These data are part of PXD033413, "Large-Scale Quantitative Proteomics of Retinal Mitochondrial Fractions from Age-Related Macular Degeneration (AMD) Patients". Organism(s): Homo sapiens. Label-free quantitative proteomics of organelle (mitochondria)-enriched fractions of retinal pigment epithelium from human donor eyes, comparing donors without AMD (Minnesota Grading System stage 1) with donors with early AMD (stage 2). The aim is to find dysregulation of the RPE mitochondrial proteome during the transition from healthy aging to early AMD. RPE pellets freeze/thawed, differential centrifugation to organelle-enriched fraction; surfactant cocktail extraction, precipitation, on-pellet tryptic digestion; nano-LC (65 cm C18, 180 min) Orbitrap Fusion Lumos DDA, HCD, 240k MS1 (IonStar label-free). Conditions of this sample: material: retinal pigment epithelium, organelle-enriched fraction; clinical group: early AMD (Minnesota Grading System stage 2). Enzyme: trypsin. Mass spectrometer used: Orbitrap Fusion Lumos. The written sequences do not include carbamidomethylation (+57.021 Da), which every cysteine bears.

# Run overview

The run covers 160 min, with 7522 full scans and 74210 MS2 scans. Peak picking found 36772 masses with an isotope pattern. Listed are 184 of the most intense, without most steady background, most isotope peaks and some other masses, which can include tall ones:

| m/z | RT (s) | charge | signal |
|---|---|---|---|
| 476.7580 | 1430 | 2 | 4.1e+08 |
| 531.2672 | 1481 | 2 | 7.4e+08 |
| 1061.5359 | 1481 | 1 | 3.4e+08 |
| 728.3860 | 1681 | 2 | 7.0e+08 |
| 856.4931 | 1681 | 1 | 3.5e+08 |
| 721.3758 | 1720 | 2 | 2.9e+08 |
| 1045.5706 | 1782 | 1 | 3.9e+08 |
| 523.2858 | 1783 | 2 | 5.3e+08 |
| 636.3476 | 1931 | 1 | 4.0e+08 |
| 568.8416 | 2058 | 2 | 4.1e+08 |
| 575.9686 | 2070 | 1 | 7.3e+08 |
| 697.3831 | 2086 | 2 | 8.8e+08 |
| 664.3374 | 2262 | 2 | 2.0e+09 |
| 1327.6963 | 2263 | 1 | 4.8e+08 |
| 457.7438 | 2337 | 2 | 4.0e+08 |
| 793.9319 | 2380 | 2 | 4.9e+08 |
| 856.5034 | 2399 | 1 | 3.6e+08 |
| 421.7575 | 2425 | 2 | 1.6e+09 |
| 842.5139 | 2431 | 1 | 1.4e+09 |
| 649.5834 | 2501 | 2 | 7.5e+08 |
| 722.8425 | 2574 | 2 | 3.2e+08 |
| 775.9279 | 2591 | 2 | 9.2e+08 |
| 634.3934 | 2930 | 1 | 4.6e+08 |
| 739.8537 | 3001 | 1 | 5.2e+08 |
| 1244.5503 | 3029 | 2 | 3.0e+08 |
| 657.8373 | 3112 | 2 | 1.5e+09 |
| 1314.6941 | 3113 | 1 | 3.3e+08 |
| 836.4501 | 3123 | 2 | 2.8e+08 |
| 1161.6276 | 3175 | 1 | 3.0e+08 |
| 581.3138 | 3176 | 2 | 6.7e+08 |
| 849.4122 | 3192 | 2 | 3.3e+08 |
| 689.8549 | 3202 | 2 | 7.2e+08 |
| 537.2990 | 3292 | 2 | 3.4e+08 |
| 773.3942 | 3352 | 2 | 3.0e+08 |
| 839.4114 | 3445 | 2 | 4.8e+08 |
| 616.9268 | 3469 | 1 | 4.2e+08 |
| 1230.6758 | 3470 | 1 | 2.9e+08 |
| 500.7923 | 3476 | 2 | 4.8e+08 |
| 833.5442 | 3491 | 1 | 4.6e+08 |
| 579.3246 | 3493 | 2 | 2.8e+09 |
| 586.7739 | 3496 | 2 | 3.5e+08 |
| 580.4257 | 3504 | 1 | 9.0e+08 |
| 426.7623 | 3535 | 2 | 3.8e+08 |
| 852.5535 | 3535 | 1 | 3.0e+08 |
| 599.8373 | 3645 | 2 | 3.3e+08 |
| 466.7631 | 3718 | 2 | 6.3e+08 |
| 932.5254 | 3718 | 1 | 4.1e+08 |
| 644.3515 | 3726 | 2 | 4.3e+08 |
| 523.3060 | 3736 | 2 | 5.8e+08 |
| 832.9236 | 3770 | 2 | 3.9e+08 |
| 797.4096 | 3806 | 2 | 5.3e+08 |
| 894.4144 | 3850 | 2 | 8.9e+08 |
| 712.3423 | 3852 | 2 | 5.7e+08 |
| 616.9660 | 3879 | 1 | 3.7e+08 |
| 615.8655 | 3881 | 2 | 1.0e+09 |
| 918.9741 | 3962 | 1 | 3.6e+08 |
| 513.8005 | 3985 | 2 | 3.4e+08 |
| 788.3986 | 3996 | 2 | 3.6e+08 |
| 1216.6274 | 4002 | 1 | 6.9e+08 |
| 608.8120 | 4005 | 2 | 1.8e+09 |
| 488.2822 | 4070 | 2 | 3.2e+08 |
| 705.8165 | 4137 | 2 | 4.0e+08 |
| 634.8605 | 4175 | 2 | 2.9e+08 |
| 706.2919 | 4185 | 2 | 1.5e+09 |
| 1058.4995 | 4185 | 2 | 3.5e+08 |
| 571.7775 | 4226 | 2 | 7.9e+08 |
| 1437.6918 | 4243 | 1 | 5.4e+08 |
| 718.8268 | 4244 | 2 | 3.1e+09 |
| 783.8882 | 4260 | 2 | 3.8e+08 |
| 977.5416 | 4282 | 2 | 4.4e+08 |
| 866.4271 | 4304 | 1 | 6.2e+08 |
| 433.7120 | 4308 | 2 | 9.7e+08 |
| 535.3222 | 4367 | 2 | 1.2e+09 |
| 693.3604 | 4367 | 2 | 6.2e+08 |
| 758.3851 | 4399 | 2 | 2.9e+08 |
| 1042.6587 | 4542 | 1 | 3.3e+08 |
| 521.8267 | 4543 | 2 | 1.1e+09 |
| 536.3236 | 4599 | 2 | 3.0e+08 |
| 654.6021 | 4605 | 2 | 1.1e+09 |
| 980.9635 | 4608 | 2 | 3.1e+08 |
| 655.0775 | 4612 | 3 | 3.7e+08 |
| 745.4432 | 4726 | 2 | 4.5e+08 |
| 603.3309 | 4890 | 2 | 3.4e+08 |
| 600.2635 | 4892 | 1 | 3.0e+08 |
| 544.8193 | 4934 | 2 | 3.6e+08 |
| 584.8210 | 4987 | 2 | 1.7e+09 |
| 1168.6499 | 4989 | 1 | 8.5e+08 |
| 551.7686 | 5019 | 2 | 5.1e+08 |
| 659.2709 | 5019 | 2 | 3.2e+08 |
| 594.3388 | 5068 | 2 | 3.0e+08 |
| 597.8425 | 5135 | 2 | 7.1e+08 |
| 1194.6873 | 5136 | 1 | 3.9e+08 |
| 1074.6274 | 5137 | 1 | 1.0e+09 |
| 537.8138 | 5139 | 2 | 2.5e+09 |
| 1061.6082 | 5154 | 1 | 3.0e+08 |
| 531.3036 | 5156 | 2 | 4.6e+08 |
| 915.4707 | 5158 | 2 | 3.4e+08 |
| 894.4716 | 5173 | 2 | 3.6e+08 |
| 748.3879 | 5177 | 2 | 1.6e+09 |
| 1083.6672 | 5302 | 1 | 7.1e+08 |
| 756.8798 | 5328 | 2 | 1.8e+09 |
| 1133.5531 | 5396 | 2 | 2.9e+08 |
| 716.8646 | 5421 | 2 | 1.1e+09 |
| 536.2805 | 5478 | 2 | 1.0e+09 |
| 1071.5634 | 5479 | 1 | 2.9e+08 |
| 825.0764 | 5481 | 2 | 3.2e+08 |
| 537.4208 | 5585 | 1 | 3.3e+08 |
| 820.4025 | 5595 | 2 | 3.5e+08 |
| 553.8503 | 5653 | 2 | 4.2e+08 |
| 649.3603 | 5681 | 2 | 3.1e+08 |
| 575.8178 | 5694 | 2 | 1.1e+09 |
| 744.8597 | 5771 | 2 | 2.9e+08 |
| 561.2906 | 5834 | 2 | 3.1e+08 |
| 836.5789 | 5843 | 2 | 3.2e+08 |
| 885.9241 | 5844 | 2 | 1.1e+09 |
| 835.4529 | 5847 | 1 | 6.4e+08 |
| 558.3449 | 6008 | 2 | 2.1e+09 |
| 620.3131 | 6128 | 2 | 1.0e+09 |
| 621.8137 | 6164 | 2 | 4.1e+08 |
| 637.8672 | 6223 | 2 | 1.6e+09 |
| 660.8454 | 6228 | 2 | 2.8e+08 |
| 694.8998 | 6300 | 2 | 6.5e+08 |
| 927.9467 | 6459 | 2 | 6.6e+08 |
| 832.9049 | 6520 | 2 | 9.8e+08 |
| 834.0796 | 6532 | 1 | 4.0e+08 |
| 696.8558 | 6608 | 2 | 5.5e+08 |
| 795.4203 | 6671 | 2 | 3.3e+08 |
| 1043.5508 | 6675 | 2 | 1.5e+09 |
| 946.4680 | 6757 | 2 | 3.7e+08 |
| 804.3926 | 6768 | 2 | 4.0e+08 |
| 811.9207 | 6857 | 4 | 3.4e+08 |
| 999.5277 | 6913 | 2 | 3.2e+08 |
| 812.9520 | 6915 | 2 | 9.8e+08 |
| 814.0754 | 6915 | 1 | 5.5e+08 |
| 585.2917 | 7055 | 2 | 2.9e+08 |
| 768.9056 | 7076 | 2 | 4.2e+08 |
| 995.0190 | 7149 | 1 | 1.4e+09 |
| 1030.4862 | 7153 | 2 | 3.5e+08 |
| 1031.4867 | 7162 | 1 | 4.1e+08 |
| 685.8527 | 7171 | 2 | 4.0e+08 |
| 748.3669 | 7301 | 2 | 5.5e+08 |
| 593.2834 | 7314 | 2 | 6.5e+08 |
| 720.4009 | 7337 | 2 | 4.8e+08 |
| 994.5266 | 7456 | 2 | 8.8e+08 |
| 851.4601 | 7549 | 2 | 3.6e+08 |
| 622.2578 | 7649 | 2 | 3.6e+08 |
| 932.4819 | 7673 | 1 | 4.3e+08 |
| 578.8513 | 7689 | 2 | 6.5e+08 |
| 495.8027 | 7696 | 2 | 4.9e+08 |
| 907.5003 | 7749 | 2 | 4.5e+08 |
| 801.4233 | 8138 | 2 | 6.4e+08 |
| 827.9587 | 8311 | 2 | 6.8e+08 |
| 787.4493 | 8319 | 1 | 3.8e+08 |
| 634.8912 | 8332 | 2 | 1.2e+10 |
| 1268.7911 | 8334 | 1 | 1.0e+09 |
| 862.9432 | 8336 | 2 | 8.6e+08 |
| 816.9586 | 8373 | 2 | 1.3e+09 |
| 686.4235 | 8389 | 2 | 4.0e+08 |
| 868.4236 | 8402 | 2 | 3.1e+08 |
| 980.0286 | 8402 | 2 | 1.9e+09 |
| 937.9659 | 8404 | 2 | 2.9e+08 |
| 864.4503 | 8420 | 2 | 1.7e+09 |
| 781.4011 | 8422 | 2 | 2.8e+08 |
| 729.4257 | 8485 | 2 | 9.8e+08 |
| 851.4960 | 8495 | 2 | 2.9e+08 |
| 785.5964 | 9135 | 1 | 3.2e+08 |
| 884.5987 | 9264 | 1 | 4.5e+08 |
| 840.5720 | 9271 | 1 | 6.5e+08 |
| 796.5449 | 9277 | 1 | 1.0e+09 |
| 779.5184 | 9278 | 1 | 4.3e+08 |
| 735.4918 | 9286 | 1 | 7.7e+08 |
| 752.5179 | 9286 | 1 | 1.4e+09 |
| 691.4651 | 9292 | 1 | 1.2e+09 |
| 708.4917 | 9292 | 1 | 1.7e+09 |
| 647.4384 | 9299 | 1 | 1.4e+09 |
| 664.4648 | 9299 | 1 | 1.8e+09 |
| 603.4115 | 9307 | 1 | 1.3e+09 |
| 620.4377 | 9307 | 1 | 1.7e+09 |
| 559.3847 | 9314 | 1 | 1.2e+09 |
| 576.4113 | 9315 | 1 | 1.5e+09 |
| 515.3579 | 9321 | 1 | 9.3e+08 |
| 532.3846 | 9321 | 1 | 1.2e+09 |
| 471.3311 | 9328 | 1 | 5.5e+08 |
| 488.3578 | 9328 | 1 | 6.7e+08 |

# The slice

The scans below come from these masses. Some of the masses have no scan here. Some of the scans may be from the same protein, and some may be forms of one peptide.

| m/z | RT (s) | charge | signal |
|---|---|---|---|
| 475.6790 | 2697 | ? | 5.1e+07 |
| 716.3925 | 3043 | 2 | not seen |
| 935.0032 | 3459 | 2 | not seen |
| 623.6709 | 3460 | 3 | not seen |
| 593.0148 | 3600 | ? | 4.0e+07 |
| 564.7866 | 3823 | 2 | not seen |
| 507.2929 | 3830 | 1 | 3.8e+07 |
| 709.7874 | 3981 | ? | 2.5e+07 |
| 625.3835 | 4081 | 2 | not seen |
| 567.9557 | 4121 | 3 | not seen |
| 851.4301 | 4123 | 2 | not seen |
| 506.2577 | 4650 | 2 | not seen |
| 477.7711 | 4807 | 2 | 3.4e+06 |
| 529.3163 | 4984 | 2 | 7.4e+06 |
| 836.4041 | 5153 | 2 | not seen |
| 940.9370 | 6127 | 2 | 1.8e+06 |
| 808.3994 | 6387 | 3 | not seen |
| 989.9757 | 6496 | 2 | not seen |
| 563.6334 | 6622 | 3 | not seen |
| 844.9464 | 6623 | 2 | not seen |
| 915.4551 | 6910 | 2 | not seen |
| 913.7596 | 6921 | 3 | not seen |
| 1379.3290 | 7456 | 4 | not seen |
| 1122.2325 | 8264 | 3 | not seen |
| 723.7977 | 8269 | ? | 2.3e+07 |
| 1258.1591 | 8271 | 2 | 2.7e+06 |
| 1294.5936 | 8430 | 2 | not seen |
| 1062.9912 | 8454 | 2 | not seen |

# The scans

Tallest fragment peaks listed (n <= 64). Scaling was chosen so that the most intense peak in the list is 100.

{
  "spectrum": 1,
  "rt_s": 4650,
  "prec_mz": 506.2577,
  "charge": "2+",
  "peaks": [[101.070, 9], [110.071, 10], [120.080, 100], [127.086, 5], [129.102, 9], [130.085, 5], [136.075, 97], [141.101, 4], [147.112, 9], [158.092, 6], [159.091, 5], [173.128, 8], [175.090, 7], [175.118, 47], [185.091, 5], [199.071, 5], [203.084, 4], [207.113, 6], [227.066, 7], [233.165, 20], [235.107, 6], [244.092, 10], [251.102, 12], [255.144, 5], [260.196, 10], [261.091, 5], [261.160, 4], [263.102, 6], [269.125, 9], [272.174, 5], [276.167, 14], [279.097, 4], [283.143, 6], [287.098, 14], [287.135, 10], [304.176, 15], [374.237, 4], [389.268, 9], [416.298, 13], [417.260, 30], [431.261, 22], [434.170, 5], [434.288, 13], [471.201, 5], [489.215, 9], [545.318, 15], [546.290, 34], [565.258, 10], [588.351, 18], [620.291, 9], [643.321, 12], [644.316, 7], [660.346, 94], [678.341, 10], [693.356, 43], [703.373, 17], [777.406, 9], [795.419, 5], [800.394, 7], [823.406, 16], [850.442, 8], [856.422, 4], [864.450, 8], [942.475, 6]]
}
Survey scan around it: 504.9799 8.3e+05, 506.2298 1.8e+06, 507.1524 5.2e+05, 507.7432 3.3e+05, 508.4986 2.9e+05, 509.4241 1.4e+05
Candidate: FSVLMQMR [likely]
Ion assignments:
m/z 175.118: y1+
m/z 565.258: y4+
m/z 678.341: y5+
m/z 777.406: y6+
m/z 864.450: y7+
m/z 235.107: b2+
m/z 158.092: y1-NH3+
m/z 207.113: a2+
m/z 101.070: immonium Q
m/z 120.080: immonium F

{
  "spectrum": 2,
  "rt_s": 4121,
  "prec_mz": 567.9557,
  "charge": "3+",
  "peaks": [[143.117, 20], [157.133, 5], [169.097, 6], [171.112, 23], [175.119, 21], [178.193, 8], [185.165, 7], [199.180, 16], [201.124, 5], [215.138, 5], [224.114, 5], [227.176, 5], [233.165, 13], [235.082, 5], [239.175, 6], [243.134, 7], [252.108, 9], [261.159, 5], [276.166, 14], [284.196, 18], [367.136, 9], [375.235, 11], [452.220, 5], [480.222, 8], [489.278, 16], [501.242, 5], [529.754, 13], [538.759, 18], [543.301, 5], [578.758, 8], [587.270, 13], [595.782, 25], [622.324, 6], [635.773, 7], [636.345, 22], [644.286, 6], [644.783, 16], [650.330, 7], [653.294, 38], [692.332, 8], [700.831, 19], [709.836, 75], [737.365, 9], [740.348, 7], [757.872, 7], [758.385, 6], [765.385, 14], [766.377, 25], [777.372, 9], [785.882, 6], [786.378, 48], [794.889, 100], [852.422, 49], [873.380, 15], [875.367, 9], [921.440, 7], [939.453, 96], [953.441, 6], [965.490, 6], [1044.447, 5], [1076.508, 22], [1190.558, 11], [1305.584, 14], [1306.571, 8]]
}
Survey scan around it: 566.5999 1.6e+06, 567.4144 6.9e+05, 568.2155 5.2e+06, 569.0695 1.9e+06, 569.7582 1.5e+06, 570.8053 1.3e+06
Candidate: LGLLDNHSSEFNVTR [confident]
Ion assignments:
m/z 175.119: y1+
m/z 276.166: y2+
m/z 375.235: y3+
m/z 489.278: y4+
m/z 636.345: y5+
m/z 765.385: y6+
m/z 852.422: y7+
m/z 939.453: y8+
m/z 1076.508: y9+
m/z 538.759: y9++
m/z 1190.558: y10+
m/z 595.782: y10++
m/z 1305.584: y11+
m/z 653.294: y11++
m/z 709.836: y12++
m/z 766.377: y13++
m/z 794.889: y14++
m/z 171.112: b2+
m/z 284.196: b3+
m/z 921.440: y8-H2O+
m/z 529.754: y9-H2O++
m/z 587.270: y10-NH3++
m/z 644.286: y11-H2O++
m/z 644.783: y11-NH3++
m/z 700.831: y12-H2O++
m/z 757.872: y13-NH3++
m/z 785.882: y14-H2O++
m/z 786.378: y14-NH3++
m/z 143.117: a2+
m/z 199.180: int LL-CO
m/z 201.124: int VT
m/z 224.114: int NH-CO
m/z 227.176: int LL
m/z 252.108: int NH
m/z 367.136: int DNH
m/z 480.222: int LDNH

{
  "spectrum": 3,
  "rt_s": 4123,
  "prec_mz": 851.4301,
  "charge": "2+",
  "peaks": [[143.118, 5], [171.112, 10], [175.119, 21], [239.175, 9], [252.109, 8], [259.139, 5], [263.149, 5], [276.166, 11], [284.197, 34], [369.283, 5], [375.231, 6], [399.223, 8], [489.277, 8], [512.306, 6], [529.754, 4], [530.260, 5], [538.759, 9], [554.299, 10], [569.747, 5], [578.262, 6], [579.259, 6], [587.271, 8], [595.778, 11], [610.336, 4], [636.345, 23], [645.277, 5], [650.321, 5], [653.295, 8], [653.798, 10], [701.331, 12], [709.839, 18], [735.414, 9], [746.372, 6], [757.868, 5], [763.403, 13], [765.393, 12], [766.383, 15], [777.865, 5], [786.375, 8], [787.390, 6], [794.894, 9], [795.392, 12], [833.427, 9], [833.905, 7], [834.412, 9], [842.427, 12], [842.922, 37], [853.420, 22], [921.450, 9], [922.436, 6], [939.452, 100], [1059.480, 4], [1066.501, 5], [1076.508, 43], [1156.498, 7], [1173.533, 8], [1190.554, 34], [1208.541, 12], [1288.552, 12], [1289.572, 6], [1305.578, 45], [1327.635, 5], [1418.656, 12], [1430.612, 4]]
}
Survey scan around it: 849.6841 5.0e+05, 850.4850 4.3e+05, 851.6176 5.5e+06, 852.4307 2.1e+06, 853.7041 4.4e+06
The same neutral mass as scan 2, in a different charge state and at about the same time. Recurring here: scan 2's y9++, y10+, y10++, y11+, y11++, y12++, y13++ and y14++.
Candidate: LGLLDNHSSEFNVTR [confident]
Ion assignments:
m/z 175.119: y1+
m/z 276.166: y2+
m/z 375.231: y3+
m/z 489.277: y4+
m/z 636.345: y5+
m/z 765.393: y6+
m/z 939.452: y8+
m/z 1076.508: y9+
m/z 538.759: y9++
m/z 1190.554: y10+
m/z 595.778: y10++
m/z 1305.578: y11+
m/z 653.295: y11++
m/z 1418.656: y12+
m/z 709.839: y12++
m/z 766.383: y13++
m/z 794.894: y14++
m/z 171.112: b2+
m/z 284.197: b3+
m/z 512.306: b5+
m/z 763.403: b7+
m/z 1066.501: b10+
m/z 1327.635: b12+
m/z 259.139: y2-NH3+
m/z 834.412: y7-H2O+
m/z 921.450: y8-H2O+
m/z 922.436: y8-NH3+
m/z 1059.480: y9-NH3+
m/z 529.754: y9-H2O++
m/z 1173.533: y10-NH3+
m/z 587.271: y10-NH3++
m/z 1288.552: y11-NH3+
m/z 701.331: y12-NH3++
m/z 757.868: y13-NH3++
m/z 786.375: y14-NH3++
m/z 746.372: b7-NH3+
m/z 143.118: a2+
m/z 735.414: a7+
m/z 842.427: parent-H2O++
m/z 842.922: parent-NH3++
m/z 252.109: int NH
m/z 399.223: int GLLD
m/z 530.260: y9-H2O++ isotope
m/z 653.798: y11++ isotope
m/z 795.392: y14++ isotope

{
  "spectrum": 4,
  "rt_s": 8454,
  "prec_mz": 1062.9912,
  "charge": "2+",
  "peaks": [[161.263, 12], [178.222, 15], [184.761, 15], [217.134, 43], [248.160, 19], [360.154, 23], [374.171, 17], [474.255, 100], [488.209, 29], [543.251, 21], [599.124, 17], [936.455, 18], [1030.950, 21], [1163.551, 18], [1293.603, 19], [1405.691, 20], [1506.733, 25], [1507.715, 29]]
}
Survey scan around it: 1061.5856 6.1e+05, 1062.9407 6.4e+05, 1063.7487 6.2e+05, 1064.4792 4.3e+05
Candidate: PFDQMTIEDLNEAFPETK [probable]
Ion assignments:
m/z 248.160: y2+
m/z 474.255: y4+
m/z 1163.551: y10+
m/z 1405.691: y12+
m/z 1506.733: y13+
m/z 360.154: b3+
m/z 488.209: b4+
m/z 217.134: a2+
m/z 374.171: int FPE

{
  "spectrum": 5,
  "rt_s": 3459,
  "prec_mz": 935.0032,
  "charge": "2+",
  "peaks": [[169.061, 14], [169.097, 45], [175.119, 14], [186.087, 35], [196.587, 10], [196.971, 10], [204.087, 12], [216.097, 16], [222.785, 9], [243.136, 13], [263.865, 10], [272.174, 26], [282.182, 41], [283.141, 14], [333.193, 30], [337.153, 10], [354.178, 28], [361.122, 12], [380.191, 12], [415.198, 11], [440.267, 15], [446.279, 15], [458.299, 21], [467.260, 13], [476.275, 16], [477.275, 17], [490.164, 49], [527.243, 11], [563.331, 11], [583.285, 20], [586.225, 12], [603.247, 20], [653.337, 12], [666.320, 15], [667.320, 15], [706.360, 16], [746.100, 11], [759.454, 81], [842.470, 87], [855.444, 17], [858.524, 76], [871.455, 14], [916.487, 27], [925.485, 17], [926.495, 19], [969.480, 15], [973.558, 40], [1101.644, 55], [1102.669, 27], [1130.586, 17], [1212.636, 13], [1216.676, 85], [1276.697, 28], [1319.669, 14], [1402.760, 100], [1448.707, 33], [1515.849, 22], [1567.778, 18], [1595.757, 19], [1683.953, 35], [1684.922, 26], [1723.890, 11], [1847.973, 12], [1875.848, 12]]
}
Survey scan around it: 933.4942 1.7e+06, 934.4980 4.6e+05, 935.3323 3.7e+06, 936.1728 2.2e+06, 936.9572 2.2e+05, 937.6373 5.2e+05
Candidate: GQPALWDKDVPVYKPR [confident]
Ion assignments:
m/z 175.119: y1+
m/z 272.174: y2+
m/z 563.331: y4+
m/z 759.454: y6+
m/z 858.524: y7+
m/z 973.558: y8+
m/z 1101.644: y9+
m/z 1216.676: y10+
m/z 1402.760: y11+
m/z 1515.849: y12+
m/z 1683.953: y14+
m/z 842.470: y14++
m/z 186.087: b2+
m/z 283.141: b3+
m/z 354.178: b4+
m/z 467.260: b5+
m/z 653.337: b6+
m/z 169.061: b2-NH3+
m/z 337.153: b4-NH3+
m/z 926.495: parent-NH3++
m/z 169.097: int PA
m/z 282.182: int PAL
m/z 415.198: int LWD
m/z 583.285: int PALWD

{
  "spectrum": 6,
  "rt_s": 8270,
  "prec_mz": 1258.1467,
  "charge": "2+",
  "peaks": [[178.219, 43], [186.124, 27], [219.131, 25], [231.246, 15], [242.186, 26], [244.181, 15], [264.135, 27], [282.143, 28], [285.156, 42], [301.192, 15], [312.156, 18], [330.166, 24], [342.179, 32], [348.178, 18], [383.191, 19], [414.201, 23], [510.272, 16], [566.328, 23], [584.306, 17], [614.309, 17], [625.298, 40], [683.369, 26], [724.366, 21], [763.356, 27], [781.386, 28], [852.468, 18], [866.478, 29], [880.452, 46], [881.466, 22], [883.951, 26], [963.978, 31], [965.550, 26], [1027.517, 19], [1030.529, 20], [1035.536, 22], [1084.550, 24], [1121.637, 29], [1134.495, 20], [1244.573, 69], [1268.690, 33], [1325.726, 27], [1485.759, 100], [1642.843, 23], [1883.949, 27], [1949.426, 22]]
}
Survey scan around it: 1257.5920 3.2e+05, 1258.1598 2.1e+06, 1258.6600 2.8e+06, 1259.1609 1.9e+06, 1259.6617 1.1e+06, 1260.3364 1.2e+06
Candidate: LKPPFPADVGVFGCPTTVANVETV [probable]
Ion assignments:
m/z 219.131: y2+
m/z 348.178: y3+
m/z 1030.529: y10+
m/z 242.186: b2+
m/z 866.478: b8+
m/z 965.550: b9+
m/z 1121.637: b11+
m/z 1268.690: b12+
m/z 1325.726: b13+
m/z 1485.759: b14+
m/z 1883.949: b18+
m/z 1084.550: b21++
m/z 330.166: y3-H2O+
m/z 614.309: y6-H2O+
m/z 566.328: b5-NH3+
m/z 883.951: b17-H2O++
m/z 285.156: int VAN
m/z 342.179: int PPF
m/z 383.191: int PADV
m/z 414.201: int ANVE
m/z 510.272: int PPFPA
m/z 584.306: int PTTVAN
m/z 625.298: int PPFPAD

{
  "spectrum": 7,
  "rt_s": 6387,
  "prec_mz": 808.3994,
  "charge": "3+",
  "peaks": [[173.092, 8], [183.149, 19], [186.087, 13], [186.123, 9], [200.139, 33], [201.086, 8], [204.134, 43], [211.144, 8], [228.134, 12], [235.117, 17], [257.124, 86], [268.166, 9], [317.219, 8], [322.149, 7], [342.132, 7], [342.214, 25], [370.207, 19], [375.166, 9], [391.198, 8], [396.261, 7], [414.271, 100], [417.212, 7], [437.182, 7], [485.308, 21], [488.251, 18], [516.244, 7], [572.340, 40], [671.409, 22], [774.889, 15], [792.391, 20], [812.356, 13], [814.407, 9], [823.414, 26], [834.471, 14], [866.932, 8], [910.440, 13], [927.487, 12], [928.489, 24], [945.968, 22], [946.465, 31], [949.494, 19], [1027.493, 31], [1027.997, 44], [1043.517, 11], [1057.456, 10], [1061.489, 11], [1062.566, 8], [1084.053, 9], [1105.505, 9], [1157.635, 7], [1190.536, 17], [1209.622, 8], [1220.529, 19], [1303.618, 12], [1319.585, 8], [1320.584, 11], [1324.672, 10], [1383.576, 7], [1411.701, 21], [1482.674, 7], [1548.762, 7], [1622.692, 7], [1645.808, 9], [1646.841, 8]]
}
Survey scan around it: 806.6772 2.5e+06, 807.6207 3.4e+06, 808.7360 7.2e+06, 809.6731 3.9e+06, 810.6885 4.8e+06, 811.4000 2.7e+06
Candidate: AANLYASSPHSDFLDYVSAPIGK [confident]
Ion assignments:
m/z 204.134: y2+
m/z 317.219: y3+
m/z 414.271: y4+
m/z 485.308: y5+
m/z 572.340: y6+
m/z 671.409: y7+
m/z 834.471: y8+
m/z 949.494: y9+
m/z 1062.566: y10+
m/z 1324.672: y12+
m/z 1411.701: y13+
m/z 1548.762: y14+
m/z 774.889: y14++
m/z 1645.808: y15+
m/z 823.414: y15++
m/z 866.932: y16++
m/z 910.440: y17++
m/z 945.968: y18++
m/z 1027.493: y19++
m/z 1084.053: y20++
m/z 257.124: b3+
m/z 370.207: b4+
m/z 186.123: y2-H2O+
m/z 396.261: y4-H2O+
m/z 814.407: y15-H2O++
m/z 516.244: b5-NH3+
m/z 342.214: a4+
m/z 183.149: int PI-CO
m/z 186.087: int AN
m/z 200.139: int NL-CO
m/z 211.144: int PI
m/z 228.134: int NL
m/z 235.117: int PH
m/z 268.166: int PIG
m/z 322.149: int SPH
m/z 391.198: int NLY
m/z 946.465: y18++ isotope
m/z 1027.997: y19++ isotope

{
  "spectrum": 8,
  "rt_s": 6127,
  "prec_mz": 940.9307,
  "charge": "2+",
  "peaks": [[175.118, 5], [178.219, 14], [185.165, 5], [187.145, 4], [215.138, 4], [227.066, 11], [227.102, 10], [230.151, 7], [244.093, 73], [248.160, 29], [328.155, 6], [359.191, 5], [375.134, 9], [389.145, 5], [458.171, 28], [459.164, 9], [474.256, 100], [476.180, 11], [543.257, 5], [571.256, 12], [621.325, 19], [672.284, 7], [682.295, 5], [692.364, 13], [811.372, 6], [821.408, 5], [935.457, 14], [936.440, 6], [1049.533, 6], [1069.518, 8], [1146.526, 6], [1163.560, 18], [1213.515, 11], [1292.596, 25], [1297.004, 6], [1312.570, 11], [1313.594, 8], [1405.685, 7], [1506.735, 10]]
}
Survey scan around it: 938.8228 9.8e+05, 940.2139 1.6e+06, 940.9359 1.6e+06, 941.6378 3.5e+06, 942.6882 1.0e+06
Compared with scan 4, the neutral mass is about 244.12 Da lighter. Shared peaks include scan 4's y2+, y4+, y10+, y12+ and y13+. Moved by the same mass: that scan's b4+ to 244.093 (b2+ here).
Candidate: DQMTIEDLNEAFPETK [confident]
Ion assignments:
m/z 248.160: y2+
m/z 474.256: y4+
m/z 621.325: y5+
m/z 692.364: y6+
m/z 821.408: y7+
m/z 935.457: y8+
m/z 1163.560: y10+
m/z 1292.596: y11+
m/z 1405.685: y12+
m/z 1506.735: y13+
m/z 244.093: b2+
m/z 375.134: b3+
m/z 476.180: b4+
m/z 230.151: y2-H2O+
m/z 359.191: y3-H2O+
m/z 1146.526: y10-NH3+
m/z 227.066: b2-NH3+
m/z 458.171: b4-H2O+
m/z 571.256: b5-H2O+
m/z 187.145: int TI-CO
m/z 215.138: int TI
m/z 227.102: int PE

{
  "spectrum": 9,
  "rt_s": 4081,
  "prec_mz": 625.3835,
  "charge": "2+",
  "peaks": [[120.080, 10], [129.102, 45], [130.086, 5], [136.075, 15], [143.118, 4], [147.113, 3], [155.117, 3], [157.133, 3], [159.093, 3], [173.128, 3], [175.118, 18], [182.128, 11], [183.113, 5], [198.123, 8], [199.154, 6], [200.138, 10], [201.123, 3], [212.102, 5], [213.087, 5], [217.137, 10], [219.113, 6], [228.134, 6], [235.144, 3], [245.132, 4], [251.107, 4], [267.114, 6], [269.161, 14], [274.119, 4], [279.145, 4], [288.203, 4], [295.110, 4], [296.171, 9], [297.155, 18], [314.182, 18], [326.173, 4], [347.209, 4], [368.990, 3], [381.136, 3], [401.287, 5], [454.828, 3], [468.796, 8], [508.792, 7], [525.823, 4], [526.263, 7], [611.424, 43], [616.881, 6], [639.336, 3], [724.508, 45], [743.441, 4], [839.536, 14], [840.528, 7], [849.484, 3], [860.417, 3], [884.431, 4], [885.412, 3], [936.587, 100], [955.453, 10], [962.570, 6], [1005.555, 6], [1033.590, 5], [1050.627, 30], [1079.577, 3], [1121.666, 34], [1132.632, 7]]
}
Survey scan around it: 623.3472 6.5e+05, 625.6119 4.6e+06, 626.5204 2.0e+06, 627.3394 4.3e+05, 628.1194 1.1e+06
Candidate: KANPDLPILIR [confident]
Ion assignments:
m/z 175.118: y1+
m/z 288.203: y2+
m/z 401.287: y3+
m/z 611.424: y5+
m/z 724.508: y6+
m/z 839.536: y7+
m/z 936.587: y8+
m/z 468.796: y8++
m/z 1050.627: y9+
m/z 525.823: y9++
m/z 1121.666: y10+
m/z 200.138: b2+
m/z 314.182: b3+
m/z 526.263: b5+
m/z 849.484: b8+
m/z 962.570: b9+
m/z 182.128: b2-H2O+
m/z 183.113: b2-NH3+
m/z 296.171: b3-H2O+
m/z 297.155: b3-NH3+
m/z 212.102: int NP
m/z 213.087: int PD
m/z 326.173: int PDL

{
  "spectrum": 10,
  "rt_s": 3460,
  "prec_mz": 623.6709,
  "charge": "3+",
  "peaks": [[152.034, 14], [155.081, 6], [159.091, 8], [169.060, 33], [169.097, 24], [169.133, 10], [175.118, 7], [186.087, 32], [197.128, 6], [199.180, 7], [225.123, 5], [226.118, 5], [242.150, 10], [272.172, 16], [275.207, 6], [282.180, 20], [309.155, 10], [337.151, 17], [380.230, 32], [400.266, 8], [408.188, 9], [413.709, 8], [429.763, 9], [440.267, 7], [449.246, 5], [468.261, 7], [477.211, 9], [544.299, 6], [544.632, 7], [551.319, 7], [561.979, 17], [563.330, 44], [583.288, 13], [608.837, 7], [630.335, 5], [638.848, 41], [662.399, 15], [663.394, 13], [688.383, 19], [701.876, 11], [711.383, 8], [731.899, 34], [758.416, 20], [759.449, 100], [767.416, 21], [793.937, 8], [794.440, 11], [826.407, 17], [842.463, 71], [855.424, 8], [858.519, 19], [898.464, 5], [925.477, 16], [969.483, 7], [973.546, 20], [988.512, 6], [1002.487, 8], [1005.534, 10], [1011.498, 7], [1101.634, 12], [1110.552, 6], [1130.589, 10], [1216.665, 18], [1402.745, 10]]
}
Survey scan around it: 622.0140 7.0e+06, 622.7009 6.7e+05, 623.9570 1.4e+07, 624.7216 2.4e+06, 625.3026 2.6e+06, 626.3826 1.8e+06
The same neutral mass as scan 5, in a different charge state and at about the same time. The peaks in common include that scan's y4+, y6+, y7+, y8+, y9+, y10+, y11+ and y14++.
Candidate: GQPALWDKDVPVYKPR [confident]
Ion assignments:
m/z 175.118: y1+
m/z 272.172: y2+
m/z 400.266: y3+
m/z 563.330: y4+
m/z 662.399: y5+
m/z 759.449: y6+
m/z 380.230: y6++
m/z 858.519: y7+
m/z 429.763: y7++
m/z 973.546: y8+
m/z 1101.634: y9+
m/z 551.319: y9++
m/z 1216.665: y10+
m/z 608.837: y10++
m/z 1402.745: y11+
m/z 701.876: y11++
m/z 758.416: y12++
m/z 793.937: y13++
m/z 842.463: y14++
m/z 561.979: y14+++
m/z 186.087: b2+
m/z 1110.552: b10+
m/z 169.060: b2-NH3+
m/z 337.151: b4-NH3+
m/z 449.246: b5-H2O+
m/z 169.097: int PA
m/z 169.133: int VP-CO
m/z 197.128: int VP
m/z 226.118: int QP
m/z 282.180: int PAL
m/z 468.261: int PALW
m/z 583.288: int PALWD
m/z 711.383: int PALWDK
m/z 159.091: immonium W
m/z 794.440: y13++ isotope

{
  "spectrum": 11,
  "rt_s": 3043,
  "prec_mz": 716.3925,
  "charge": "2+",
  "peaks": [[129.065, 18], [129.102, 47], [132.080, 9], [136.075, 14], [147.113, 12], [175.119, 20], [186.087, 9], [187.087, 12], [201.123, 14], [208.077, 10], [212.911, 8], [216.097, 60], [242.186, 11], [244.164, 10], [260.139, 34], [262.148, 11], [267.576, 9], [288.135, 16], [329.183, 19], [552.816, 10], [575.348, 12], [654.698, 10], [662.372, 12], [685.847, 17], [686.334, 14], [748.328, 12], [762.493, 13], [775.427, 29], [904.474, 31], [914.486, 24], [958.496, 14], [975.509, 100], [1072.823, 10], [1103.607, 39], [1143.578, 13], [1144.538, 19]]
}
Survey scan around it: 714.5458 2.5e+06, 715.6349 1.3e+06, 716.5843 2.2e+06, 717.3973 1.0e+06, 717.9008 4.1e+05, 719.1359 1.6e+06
Candidate: TNLKAEAETLVSR [confident]
Ion assignments:
m/z 175.119: y1+
m/z 262.148: y2+
m/z 575.348: y5+
m/z 775.427: y7+
m/z 904.474: y8+
m/z 975.509: y9+
m/z 1103.607: y10+
m/z 216.097: b2+
m/z 329.183: b3+
m/z 958.496: b9+
m/z 242.186: int LK

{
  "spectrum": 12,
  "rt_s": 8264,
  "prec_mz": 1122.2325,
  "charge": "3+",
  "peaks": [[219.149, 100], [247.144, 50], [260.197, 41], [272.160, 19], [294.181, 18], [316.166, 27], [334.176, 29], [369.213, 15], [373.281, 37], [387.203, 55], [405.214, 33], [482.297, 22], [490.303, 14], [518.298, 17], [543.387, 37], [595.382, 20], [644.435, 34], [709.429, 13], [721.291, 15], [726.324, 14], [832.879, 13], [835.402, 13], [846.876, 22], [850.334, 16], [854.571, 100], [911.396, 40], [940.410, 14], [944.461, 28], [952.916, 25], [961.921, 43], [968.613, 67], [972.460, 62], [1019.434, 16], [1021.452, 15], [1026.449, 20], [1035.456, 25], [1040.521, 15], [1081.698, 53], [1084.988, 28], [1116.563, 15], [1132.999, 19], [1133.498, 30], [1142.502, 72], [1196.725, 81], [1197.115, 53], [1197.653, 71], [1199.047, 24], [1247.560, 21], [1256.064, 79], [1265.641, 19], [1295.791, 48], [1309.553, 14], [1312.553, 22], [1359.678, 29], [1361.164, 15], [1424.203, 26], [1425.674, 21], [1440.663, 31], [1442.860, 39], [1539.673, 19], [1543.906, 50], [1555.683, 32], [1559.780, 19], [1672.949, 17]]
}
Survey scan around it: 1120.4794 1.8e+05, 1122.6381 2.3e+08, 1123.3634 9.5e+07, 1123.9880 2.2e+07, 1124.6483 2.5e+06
Candidate: FVSAIEGMHPNQEDHETFVDINPLTGIILK [confident]
Ion assignments:
m/z 260.197: y2+
m/z 373.281: y3+
m/z 543.387: y5+
m/z 644.435: y6+
m/z 854.571: y8+
m/z 968.613: y9+
m/z 1081.698: y10+
m/z 1196.725: y11+
m/z 1295.791: y12+
m/z 1442.860: y13+
m/z 1543.906: y14+
m/z 1672.949: y15+
m/z 1197.115: y21++
m/z 1265.641: y22++
m/z 1359.678: y24++
m/z 1424.203: y25++
m/z 1559.780: y28++
m/z 247.144: b2+
m/z 334.176: b3+
m/z 405.214: b4+
m/z 518.298: b5+
m/z 835.402: b8+
m/z 972.460: b9+
m/z 1440.663: b13+
m/z 1555.683: b14+
m/z 846.876: b15++
m/z 911.396: b16++
m/z 961.921: b17++
m/z 1035.456: b18++
m/z 1084.988: b19++
m/z 1142.502: b20++
m/z 1199.047: b21++
m/z 1256.064: b22++
m/z 316.166: b3-H2O+
m/z 387.203: b4-H2O+
m/z 952.916: b17-H2O++
m/z 1026.449: b18-H2O++
m/z 1133.498: b20-H2O++
m/z 1247.560: b22-NH3++
m/z 219.149: a2+
m/z 490.303: a5+
m/z 944.461: a9+
m/z 1116.563: parent-NH3+++
m/z 272.160: int SAI
m/z 369.213: int PLTG
m/z 482.297: int PLTGI
m/z 595.382: int PLTGII
m/z 721.291: int PNQEDH

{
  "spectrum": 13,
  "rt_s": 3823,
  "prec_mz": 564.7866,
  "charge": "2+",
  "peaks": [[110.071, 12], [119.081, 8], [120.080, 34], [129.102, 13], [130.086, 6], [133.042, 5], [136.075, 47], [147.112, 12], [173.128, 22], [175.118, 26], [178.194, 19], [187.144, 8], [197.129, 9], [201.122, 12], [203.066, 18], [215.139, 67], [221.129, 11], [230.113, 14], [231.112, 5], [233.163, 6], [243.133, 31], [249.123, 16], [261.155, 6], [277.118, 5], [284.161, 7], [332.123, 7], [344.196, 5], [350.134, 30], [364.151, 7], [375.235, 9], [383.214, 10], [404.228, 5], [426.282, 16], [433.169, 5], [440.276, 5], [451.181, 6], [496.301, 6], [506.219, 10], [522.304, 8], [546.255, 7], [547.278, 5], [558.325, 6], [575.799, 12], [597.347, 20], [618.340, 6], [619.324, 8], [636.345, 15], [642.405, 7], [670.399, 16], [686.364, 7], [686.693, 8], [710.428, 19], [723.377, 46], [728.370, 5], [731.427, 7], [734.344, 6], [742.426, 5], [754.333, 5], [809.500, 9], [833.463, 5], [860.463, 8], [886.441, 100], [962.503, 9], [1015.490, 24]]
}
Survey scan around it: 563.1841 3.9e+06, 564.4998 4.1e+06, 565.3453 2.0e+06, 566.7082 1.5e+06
Candidate: LEYSNFSIR [confident]
Ion assignments:
m/z 175.118: y1+
m/z 375.235: y3+
m/z 522.304: y4+
m/z 636.345: y5+
m/z 723.377: y6+
m/z 886.441: y7+
m/z 1015.490: y8+
m/z 243.133: b2+
m/z 754.333: b6+
m/z 618.340: y5-H2O+
m/z 619.324: y5-NH3+
m/z 215.139: a2+
m/z 173.128: int SI-CO
m/z 201.122: int SI
m/z 120.080: immonium F
m/z 136.075: immonium Y
Likely co-fragmented peptide: TQFEDCTVLTIAHR, 3+, precursor 564.28. Ions: b2+ 230.113, y3+ 383.214, y4+ 496.301, y5+ 597.347, y6+ 710.428, y7+ 809.500

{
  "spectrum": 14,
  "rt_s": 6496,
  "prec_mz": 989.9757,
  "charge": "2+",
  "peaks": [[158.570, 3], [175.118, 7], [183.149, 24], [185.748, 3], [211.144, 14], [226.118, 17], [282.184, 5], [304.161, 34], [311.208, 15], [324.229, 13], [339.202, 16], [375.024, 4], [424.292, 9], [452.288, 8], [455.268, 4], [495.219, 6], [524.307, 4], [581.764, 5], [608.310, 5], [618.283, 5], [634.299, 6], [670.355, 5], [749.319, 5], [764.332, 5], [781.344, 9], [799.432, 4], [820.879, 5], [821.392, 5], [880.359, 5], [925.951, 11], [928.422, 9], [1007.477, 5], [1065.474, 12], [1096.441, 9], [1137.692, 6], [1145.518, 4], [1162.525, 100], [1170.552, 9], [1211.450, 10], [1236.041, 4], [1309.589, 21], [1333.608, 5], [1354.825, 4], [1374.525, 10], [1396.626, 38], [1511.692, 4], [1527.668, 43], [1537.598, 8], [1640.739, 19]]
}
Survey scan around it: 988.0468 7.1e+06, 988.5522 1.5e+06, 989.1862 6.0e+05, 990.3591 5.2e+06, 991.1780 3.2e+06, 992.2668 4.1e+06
Candidate: GAPIIMSFPHFYQADER [confident]
Ion assignments:
m/z 175.118: y1+
m/z 304.161: y2+
m/z 618.283: y5+
m/z 781.344: y6+
m/z 928.422: y7+
m/z 1065.474: y8+
m/z 1162.525: y9+
m/z 581.764: y9++
m/z 1309.589: y10+
m/z 1396.626: y11+
m/z 1527.668: y12+
m/z 764.332: y12++
m/z 1640.739: y13+
m/z 820.879: y13++
m/z 925.951: y15++
m/z 226.118: b3+
m/z 339.202: b4+
m/z 452.288: b5+
m/z 670.355: b7+
m/z 311.208: a4+
m/z 424.292: a5+
m/z 183.149: int PI-CO
m/z 211.144: int PI
m/z 324.229: int PII
m/z 455.268: int PIIM

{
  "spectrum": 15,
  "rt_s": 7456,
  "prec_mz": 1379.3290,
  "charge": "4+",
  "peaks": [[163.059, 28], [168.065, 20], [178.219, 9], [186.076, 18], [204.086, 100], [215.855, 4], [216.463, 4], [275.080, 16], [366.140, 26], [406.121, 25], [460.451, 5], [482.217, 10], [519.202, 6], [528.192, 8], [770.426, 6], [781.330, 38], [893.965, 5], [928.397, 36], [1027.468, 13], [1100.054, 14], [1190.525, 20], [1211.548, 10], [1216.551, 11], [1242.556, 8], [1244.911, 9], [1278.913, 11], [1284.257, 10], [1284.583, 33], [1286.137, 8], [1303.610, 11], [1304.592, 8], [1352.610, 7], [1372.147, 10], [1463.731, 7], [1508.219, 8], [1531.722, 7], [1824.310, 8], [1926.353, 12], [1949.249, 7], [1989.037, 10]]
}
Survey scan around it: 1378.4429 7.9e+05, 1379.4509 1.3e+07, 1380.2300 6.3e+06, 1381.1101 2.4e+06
Candidate: CNMIN(+1864.63)GTDGDSFHPLITKDEVLYVFPSDFCR via the M+2 peak [probable]
Ion assignments:
m/z 482.217: y3+
m/z 781.330: y6+
m/z 928.397: y7+
m/z 1027.468: y8+
m/z 1190.525: y9+
m/z 1303.610: y10+
m/z 1531.722: y12+
m/z 1100.054: y18++
m/z 1508.219: y26++
m/z 275.080: b2+
m/z 406.121: b3+
m/z 519.202: b4+
m/z 168.065: oxonium HexNAc-2H2O
m/z 186.076: oxonium HexNAc-H2O
m/z 204.086: oxonium HexNAc
m/z 366.140: oxonium HexHexNAc
m/z 528.192: oxonium Hex2HexNAc
m/z 1216.551: Y0+++
m/z 1284.257: Y1+++
m/z 1824.310: Y0++
m/z 1284.583: Y1+++ isotope

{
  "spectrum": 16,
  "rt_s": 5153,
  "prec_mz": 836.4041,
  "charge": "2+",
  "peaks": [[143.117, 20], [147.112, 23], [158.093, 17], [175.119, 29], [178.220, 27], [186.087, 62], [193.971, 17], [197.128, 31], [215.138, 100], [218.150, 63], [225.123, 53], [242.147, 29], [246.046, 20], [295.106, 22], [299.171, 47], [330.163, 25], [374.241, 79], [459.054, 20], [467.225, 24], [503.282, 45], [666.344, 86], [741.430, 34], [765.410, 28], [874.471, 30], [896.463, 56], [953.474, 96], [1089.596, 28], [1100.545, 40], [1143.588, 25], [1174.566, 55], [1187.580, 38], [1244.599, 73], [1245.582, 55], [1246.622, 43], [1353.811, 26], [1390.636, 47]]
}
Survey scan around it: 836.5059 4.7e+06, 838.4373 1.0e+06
Candidate: ELGQGSFGMVYEGVAK [confident]
Ion assignments:
m/z 147.112: y1+
m/z 218.150: y2+
m/z 374.241: y4+
m/z 503.282: y5+
m/z 666.344: y6+
m/z 765.410: y7+
m/z 896.463: y8+
m/z 953.474: y9+
m/z 1100.545: y10+
m/z 1187.580: y11+
m/z 1244.599: y12+
m/z 225.123: b2-H2O+
m/z 467.225: b5-H2O+
m/z 215.138: a2+
m/z 158.093: int GQ-CO
m/z 186.087: int GQ
m/z 299.171: int LGQ

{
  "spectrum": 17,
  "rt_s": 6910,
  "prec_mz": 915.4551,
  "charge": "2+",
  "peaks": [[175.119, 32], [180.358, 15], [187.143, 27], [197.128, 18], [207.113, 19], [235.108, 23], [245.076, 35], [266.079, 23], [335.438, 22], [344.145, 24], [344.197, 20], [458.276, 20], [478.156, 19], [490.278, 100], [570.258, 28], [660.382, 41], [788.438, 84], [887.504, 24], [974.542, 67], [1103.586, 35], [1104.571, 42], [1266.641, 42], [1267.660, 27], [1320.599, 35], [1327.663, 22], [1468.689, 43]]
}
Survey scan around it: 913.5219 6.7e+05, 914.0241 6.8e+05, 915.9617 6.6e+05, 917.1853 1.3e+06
Candidate: ITFSDYESVQGLPAFR [confident]
Ion assignments:
m/z 175.119: y1+
m/z 490.278: y4+
m/z 660.382: y6+
m/z 788.438: y7+
m/z 887.504: y8+
m/z 974.542: y9+
m/z 1103.586: y10+
m/z 1266.641: y11+
m/z 1468.689: y13+
m/z 197.128: b2-H2O+
m/z 344.197: b3-H2O+
m/z 187.143: a2+
m/z 207.113: int FS-CO
m/z 235.108: int FS

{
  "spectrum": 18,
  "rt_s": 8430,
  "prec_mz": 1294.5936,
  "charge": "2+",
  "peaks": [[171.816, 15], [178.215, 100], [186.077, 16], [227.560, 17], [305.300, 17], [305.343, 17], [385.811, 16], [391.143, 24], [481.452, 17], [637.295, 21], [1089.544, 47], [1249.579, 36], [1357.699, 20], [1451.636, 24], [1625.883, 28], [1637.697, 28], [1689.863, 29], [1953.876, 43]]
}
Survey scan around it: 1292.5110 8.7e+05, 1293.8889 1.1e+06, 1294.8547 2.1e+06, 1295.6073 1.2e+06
Candidate: FCTLLGGTTADAMCPILEFEADR [possible]
Ion assignments:
m/z 637.295: y5+
m/z 1089.544: y9+
m/z 1249.579: y10+
m/z 1451.636: y12+
m/z 1637.697: y14+
m/z 1953.876: y18+
m/z 391.143: b3-H2O+

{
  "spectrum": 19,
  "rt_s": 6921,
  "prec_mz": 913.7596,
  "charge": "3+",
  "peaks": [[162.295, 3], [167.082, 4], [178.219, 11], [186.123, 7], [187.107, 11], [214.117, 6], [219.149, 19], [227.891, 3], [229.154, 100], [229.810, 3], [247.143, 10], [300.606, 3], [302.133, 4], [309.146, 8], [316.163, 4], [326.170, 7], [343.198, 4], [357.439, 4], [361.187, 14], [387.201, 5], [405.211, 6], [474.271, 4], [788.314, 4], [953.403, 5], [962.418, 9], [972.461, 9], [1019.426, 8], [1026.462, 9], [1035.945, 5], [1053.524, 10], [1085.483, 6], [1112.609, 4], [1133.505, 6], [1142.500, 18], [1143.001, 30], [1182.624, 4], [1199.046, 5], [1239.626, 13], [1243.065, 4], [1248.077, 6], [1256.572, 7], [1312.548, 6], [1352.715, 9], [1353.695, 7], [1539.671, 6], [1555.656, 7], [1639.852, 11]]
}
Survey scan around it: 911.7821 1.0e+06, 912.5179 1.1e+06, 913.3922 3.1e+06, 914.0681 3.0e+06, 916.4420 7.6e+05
Compared with scan 12, the neutral mass is about 625.42 Da lighter. Recurring here: that scan's b2+, b4+, b9+, b14+, b20++ and b21++. Moved by the same mass: scan 12's y8+ to 229.154 (y2+ here), y9+ to 343.198 (y3+ here).
Candidate: FVSAIEGMHPNQEDHETFVDINPL [probable]
Ion assignments:
m/z 229.154: y2+
m/z 343.198: y3+
m/z 247.143: b2+
m/z 405.211: b4+
m/z 972.461: b9+
m/z 1555.656: b14+
m/z 1142.500: b20++
m/z 1199.046: b21++
m/z 326.170: y3-NH3+
m/z 1539.671: y13-NH3+
m/z 316.163: b3-H2O+
m/z 387.201: b4-H2O+
m/z 953.403: b17-NH3++
m/z 1026.462: b18-H2O++
m/z 1133.505: b20-H2O++
m/z 219.149: a2+
m/z 187.107: int VS
m/z 1143.001: b20++ isotope

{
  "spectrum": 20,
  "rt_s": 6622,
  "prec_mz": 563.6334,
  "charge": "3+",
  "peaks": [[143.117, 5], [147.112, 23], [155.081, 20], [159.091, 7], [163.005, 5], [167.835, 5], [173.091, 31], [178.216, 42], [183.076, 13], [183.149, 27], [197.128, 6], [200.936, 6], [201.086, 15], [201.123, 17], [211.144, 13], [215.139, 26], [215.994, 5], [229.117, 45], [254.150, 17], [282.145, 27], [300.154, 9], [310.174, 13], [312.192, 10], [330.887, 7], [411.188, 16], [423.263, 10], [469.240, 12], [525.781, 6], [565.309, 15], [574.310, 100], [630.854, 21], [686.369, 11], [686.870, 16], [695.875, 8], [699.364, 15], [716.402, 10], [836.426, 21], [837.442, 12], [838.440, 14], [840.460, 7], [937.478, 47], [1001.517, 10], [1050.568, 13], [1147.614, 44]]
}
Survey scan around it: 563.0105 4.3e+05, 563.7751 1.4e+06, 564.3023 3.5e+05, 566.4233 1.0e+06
Candidate: EAVELPLTHFELYK [confident]
Ion assignments:
m/z 147.112: y1+
m/z 310.174: y2+
m/z 423.263: y3+
m/z 699.364: y5+
m/z 836.426: y6+
m/z 937.478: y7+
m/z 469.240: y7++
m/z 1050.568: y8+
m/z 525.781: y8++
m/z 1147.614: y9+
m/z 574.310: y9++
m/z 630.854: y10++
m/z 201.086: b2+
m/z 300.154: b3+
m/z 565.309: y9-H2O++
m/z 686.369: y11-H2O++
m/z 686.870: y11-NH3++
m/z 183.076: b2-H2O+
m/z 282.145: b3-H2O+
m/z 411.188: b4-H2O+
m/z 173.091: a2+
m/z 183.149: int LP-CO
m/z 197.128: int LT-H2O
m/z 201.123: int VE-CO
m/z 211.144: int LP
m/z 215.139: int LT
m/z 229.117: int VE
m/z 312.192: int PLT

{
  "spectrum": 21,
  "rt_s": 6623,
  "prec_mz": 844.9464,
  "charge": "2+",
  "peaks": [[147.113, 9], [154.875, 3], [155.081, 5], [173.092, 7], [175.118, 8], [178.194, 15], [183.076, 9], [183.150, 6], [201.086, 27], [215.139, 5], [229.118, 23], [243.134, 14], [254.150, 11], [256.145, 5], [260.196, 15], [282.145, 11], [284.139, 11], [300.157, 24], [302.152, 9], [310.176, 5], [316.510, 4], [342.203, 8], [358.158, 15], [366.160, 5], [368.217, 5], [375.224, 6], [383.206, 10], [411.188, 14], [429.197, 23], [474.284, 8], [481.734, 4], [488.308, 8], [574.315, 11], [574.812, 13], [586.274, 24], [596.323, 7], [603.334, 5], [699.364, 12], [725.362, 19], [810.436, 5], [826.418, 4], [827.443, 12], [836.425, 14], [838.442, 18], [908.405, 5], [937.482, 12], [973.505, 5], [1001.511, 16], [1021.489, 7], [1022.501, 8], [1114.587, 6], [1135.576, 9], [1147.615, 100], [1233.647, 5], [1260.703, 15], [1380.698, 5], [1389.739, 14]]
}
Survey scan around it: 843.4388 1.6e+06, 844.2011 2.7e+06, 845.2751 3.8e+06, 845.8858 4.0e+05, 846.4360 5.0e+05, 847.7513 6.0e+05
Same neutral mass as scan 20, in a different charge state and at about the same time. The peaks in common include scan 20's b3+, y1+, y2+, y5+, y6+, y7+, y9+ and y9++.
Candidate: EAVELPLTHFELYK [confident]
Ion assignments:
m/z 147.113: y1+
m/z 310.176: y2+
m/z 699.364: y5+
m/z 836.425: y6+
m/z 937.482: y7+
m/z 1147.615: y9+
m/z 574.315: y9++
m/z 1260.703: y10+
m/z 1389.739: y11+
m/z 201.086: b2+
m/z 300.157: b3+
m/z 429.197: b4+
m/z 183.076: b2-H2O+
m/z 282.145: b3-H2O+
m/z 411.188: b4-H2O+
m/z 173.092: a2+
m/z 215.139: int LT
m/z 229.118: int VE
m/z 243.134: int EL
m/z 342.203: int VEL
m/z 596.323: int PLTHF
m/z 725.362: int PLTHFE
m/z 574.812: y9++ isotope

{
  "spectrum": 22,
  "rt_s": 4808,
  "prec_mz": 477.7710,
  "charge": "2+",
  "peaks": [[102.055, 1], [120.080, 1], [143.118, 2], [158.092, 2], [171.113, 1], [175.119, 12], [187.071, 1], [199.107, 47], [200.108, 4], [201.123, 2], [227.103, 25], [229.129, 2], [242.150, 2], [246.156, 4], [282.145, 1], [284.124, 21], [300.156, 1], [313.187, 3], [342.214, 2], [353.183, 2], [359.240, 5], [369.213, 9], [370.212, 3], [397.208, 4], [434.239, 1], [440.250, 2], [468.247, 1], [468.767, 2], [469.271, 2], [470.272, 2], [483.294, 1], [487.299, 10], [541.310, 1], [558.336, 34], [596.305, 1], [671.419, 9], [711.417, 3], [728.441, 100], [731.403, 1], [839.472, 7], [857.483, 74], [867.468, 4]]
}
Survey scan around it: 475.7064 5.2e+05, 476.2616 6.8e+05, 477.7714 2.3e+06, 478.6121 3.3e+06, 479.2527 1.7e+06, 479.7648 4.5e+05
Candidate: PEGLAQLAR [confident]
Ion assignments:
m/z 175.119: y1+
m/z 246.156: y2+
m/z 359.240: y3+
m/z 487.299: y4+
m/z 558.336: y5+
m/z 671.419: y6+
m/z 728.441: y7+
m/z 857.483: y8+
m/z 227.103: b2+
m/z 284.124: b3+
m/z 397.208: b4+
m/z 468.247: b5+
m/z 596.305: b6+
m/z 158.092: y1-NH3+
m/z 229.129: y2-NH3+
m/z 342.214: y3-NH3+
m/z 470.272: y4-NH3+
m/z 541.310: y5-NH3+
m/z 711.417: y7-NH3+
m/z 839.472: y8-H2O+
m/z 199.107: a2+
m/z 369.213: a4+
m/z 440.250: a5+
m/z 468.767: parent-H2O++
m/z 143.118: int GL-CO
m/z 171.113: int GL
m/z 187.071: int EG
m/z 242.150: int QL
m/z 282.145: int EGL-H2O
m/z 300.156: int EGL
m/z 313.187: int LAQ
m/z 370.212: int GLAQ
m/z 102.055: immonium E
m/z 469.271: parent-H2O++ isotope

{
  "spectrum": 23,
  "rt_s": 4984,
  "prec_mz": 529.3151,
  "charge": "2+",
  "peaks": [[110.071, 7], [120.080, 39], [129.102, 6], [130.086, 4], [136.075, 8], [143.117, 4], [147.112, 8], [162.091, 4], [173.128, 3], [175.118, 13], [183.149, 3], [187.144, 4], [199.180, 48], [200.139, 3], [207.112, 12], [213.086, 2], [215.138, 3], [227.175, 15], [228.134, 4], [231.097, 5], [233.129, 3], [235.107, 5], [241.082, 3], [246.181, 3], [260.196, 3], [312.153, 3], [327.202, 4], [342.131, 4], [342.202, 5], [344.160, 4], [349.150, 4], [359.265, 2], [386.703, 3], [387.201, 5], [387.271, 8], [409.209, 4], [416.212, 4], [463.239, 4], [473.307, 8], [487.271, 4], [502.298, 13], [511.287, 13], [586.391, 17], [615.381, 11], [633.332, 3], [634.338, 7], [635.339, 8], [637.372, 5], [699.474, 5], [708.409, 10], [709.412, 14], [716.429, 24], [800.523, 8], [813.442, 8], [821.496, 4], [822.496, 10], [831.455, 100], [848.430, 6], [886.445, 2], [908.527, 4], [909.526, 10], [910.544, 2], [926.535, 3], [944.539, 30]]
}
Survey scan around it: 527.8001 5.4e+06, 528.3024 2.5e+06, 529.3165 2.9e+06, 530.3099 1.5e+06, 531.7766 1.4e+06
Candidate: ILDTIDIVR [confident]
Ion assignments:
m/z 175.118: y1+
m/z 387.271: y3+
m/z 502.298: y4+
m/z 615.381: y5+
m/z 716.429: y6+
m/z 831.455: y7+
m/z 944.539: y8+
m/z 227.175: b2+
m/z 342.202: b3+
m/z 813.442: y7-H2O+
m/z 926.535: y8-H2O+
m/z 199.180: a2+
m/z 187.144: int TI-CO
m/z 215.138: int TI

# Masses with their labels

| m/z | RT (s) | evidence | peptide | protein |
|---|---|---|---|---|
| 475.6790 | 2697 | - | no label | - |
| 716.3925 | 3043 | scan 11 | TNLKAEAETLVSR | CHDH |
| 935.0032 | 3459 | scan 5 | GQPALWDKDVPVYKPR | CHDH |
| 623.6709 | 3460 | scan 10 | GQPALWDKDVPVYKPR | CHDH |
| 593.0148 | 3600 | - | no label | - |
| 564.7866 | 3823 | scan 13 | LEYSNFSIR | ACYP2 |
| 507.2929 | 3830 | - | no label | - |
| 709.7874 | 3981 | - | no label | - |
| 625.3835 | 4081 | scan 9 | KANPDLPILIR | NDUFA2 |
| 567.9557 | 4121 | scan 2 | LGLLDNHSSEFNVTR | LONP1 |
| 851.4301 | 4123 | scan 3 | LGLLDNHSSEFNVTR | LONP1 |
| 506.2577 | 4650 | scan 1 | FSVLMQMR (uncertain) | NUDT16L1, if the peptide is right |
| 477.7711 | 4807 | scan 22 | PEGLAQLAR | ATP6V0D1 |
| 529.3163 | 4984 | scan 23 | ILDTIDIVR | PITPNM1 |
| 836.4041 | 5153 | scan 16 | ELGQGSFGMVYEGVAK | IGF1R |
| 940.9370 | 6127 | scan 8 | DQMTIEDLNEAFPETK | ATP5PD |
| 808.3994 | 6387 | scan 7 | AANLYASSPHSDFLDYVSAPIGK | ADHFE1 |
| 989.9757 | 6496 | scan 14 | GAPIIMSFPHFYQADER | SCARB2 |
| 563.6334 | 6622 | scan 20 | EAVELPLTHFELYK | PSMC4 |
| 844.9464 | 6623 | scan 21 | EAVELPLTHFELYK | PSMC4 |
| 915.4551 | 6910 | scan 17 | ITFSDYESVQGLPAFR | SCARB2 |
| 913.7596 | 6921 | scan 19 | FVSAIEGMHPNQEDHETFVDINPL | SCARB2 |
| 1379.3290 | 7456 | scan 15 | CNMIN(+1864.63)GTDGDSFHPLITKDEVLYVFPSDFCR via the M+2 peak | SCARB2 |
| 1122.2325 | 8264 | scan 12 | FVSAIEGMHPNQEDHETFVDINPLTGIILK | SCARB2 |
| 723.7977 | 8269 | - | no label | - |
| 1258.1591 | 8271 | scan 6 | LKPPFPADVGVFGCPTTVANVETV | NDUFV1 |
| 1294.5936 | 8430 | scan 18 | FCTLLGGTTADAMCPILEFEADR (uncertain) | ATP6V0D1, if the peptide is right |
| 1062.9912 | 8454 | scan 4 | PFDQMTIEDLNEAFPETK | ATP5PD |

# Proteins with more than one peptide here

- Scans 4 and 8: 2 peptides of ATP synthase peripheral stalk subunit d, mitochondrial (ATP5PD, O75947). These scans cover residues 127-144 of its 161 residues.
- Scans 5, 10 and 11: 2 peptides of Choline dehydrogenase, mitochondrial (CHDH, Q8NE62). These scans cover residues 252-264 and 573-588 of its 594 residues.
- Scans 12, 14, 15, 17 and 19: 5 peptides of Lysosome membrane protein 2 (SCARB2, Q14108). These scans cover residues 245-275, 279-294 and 332-378 of its 478 residues.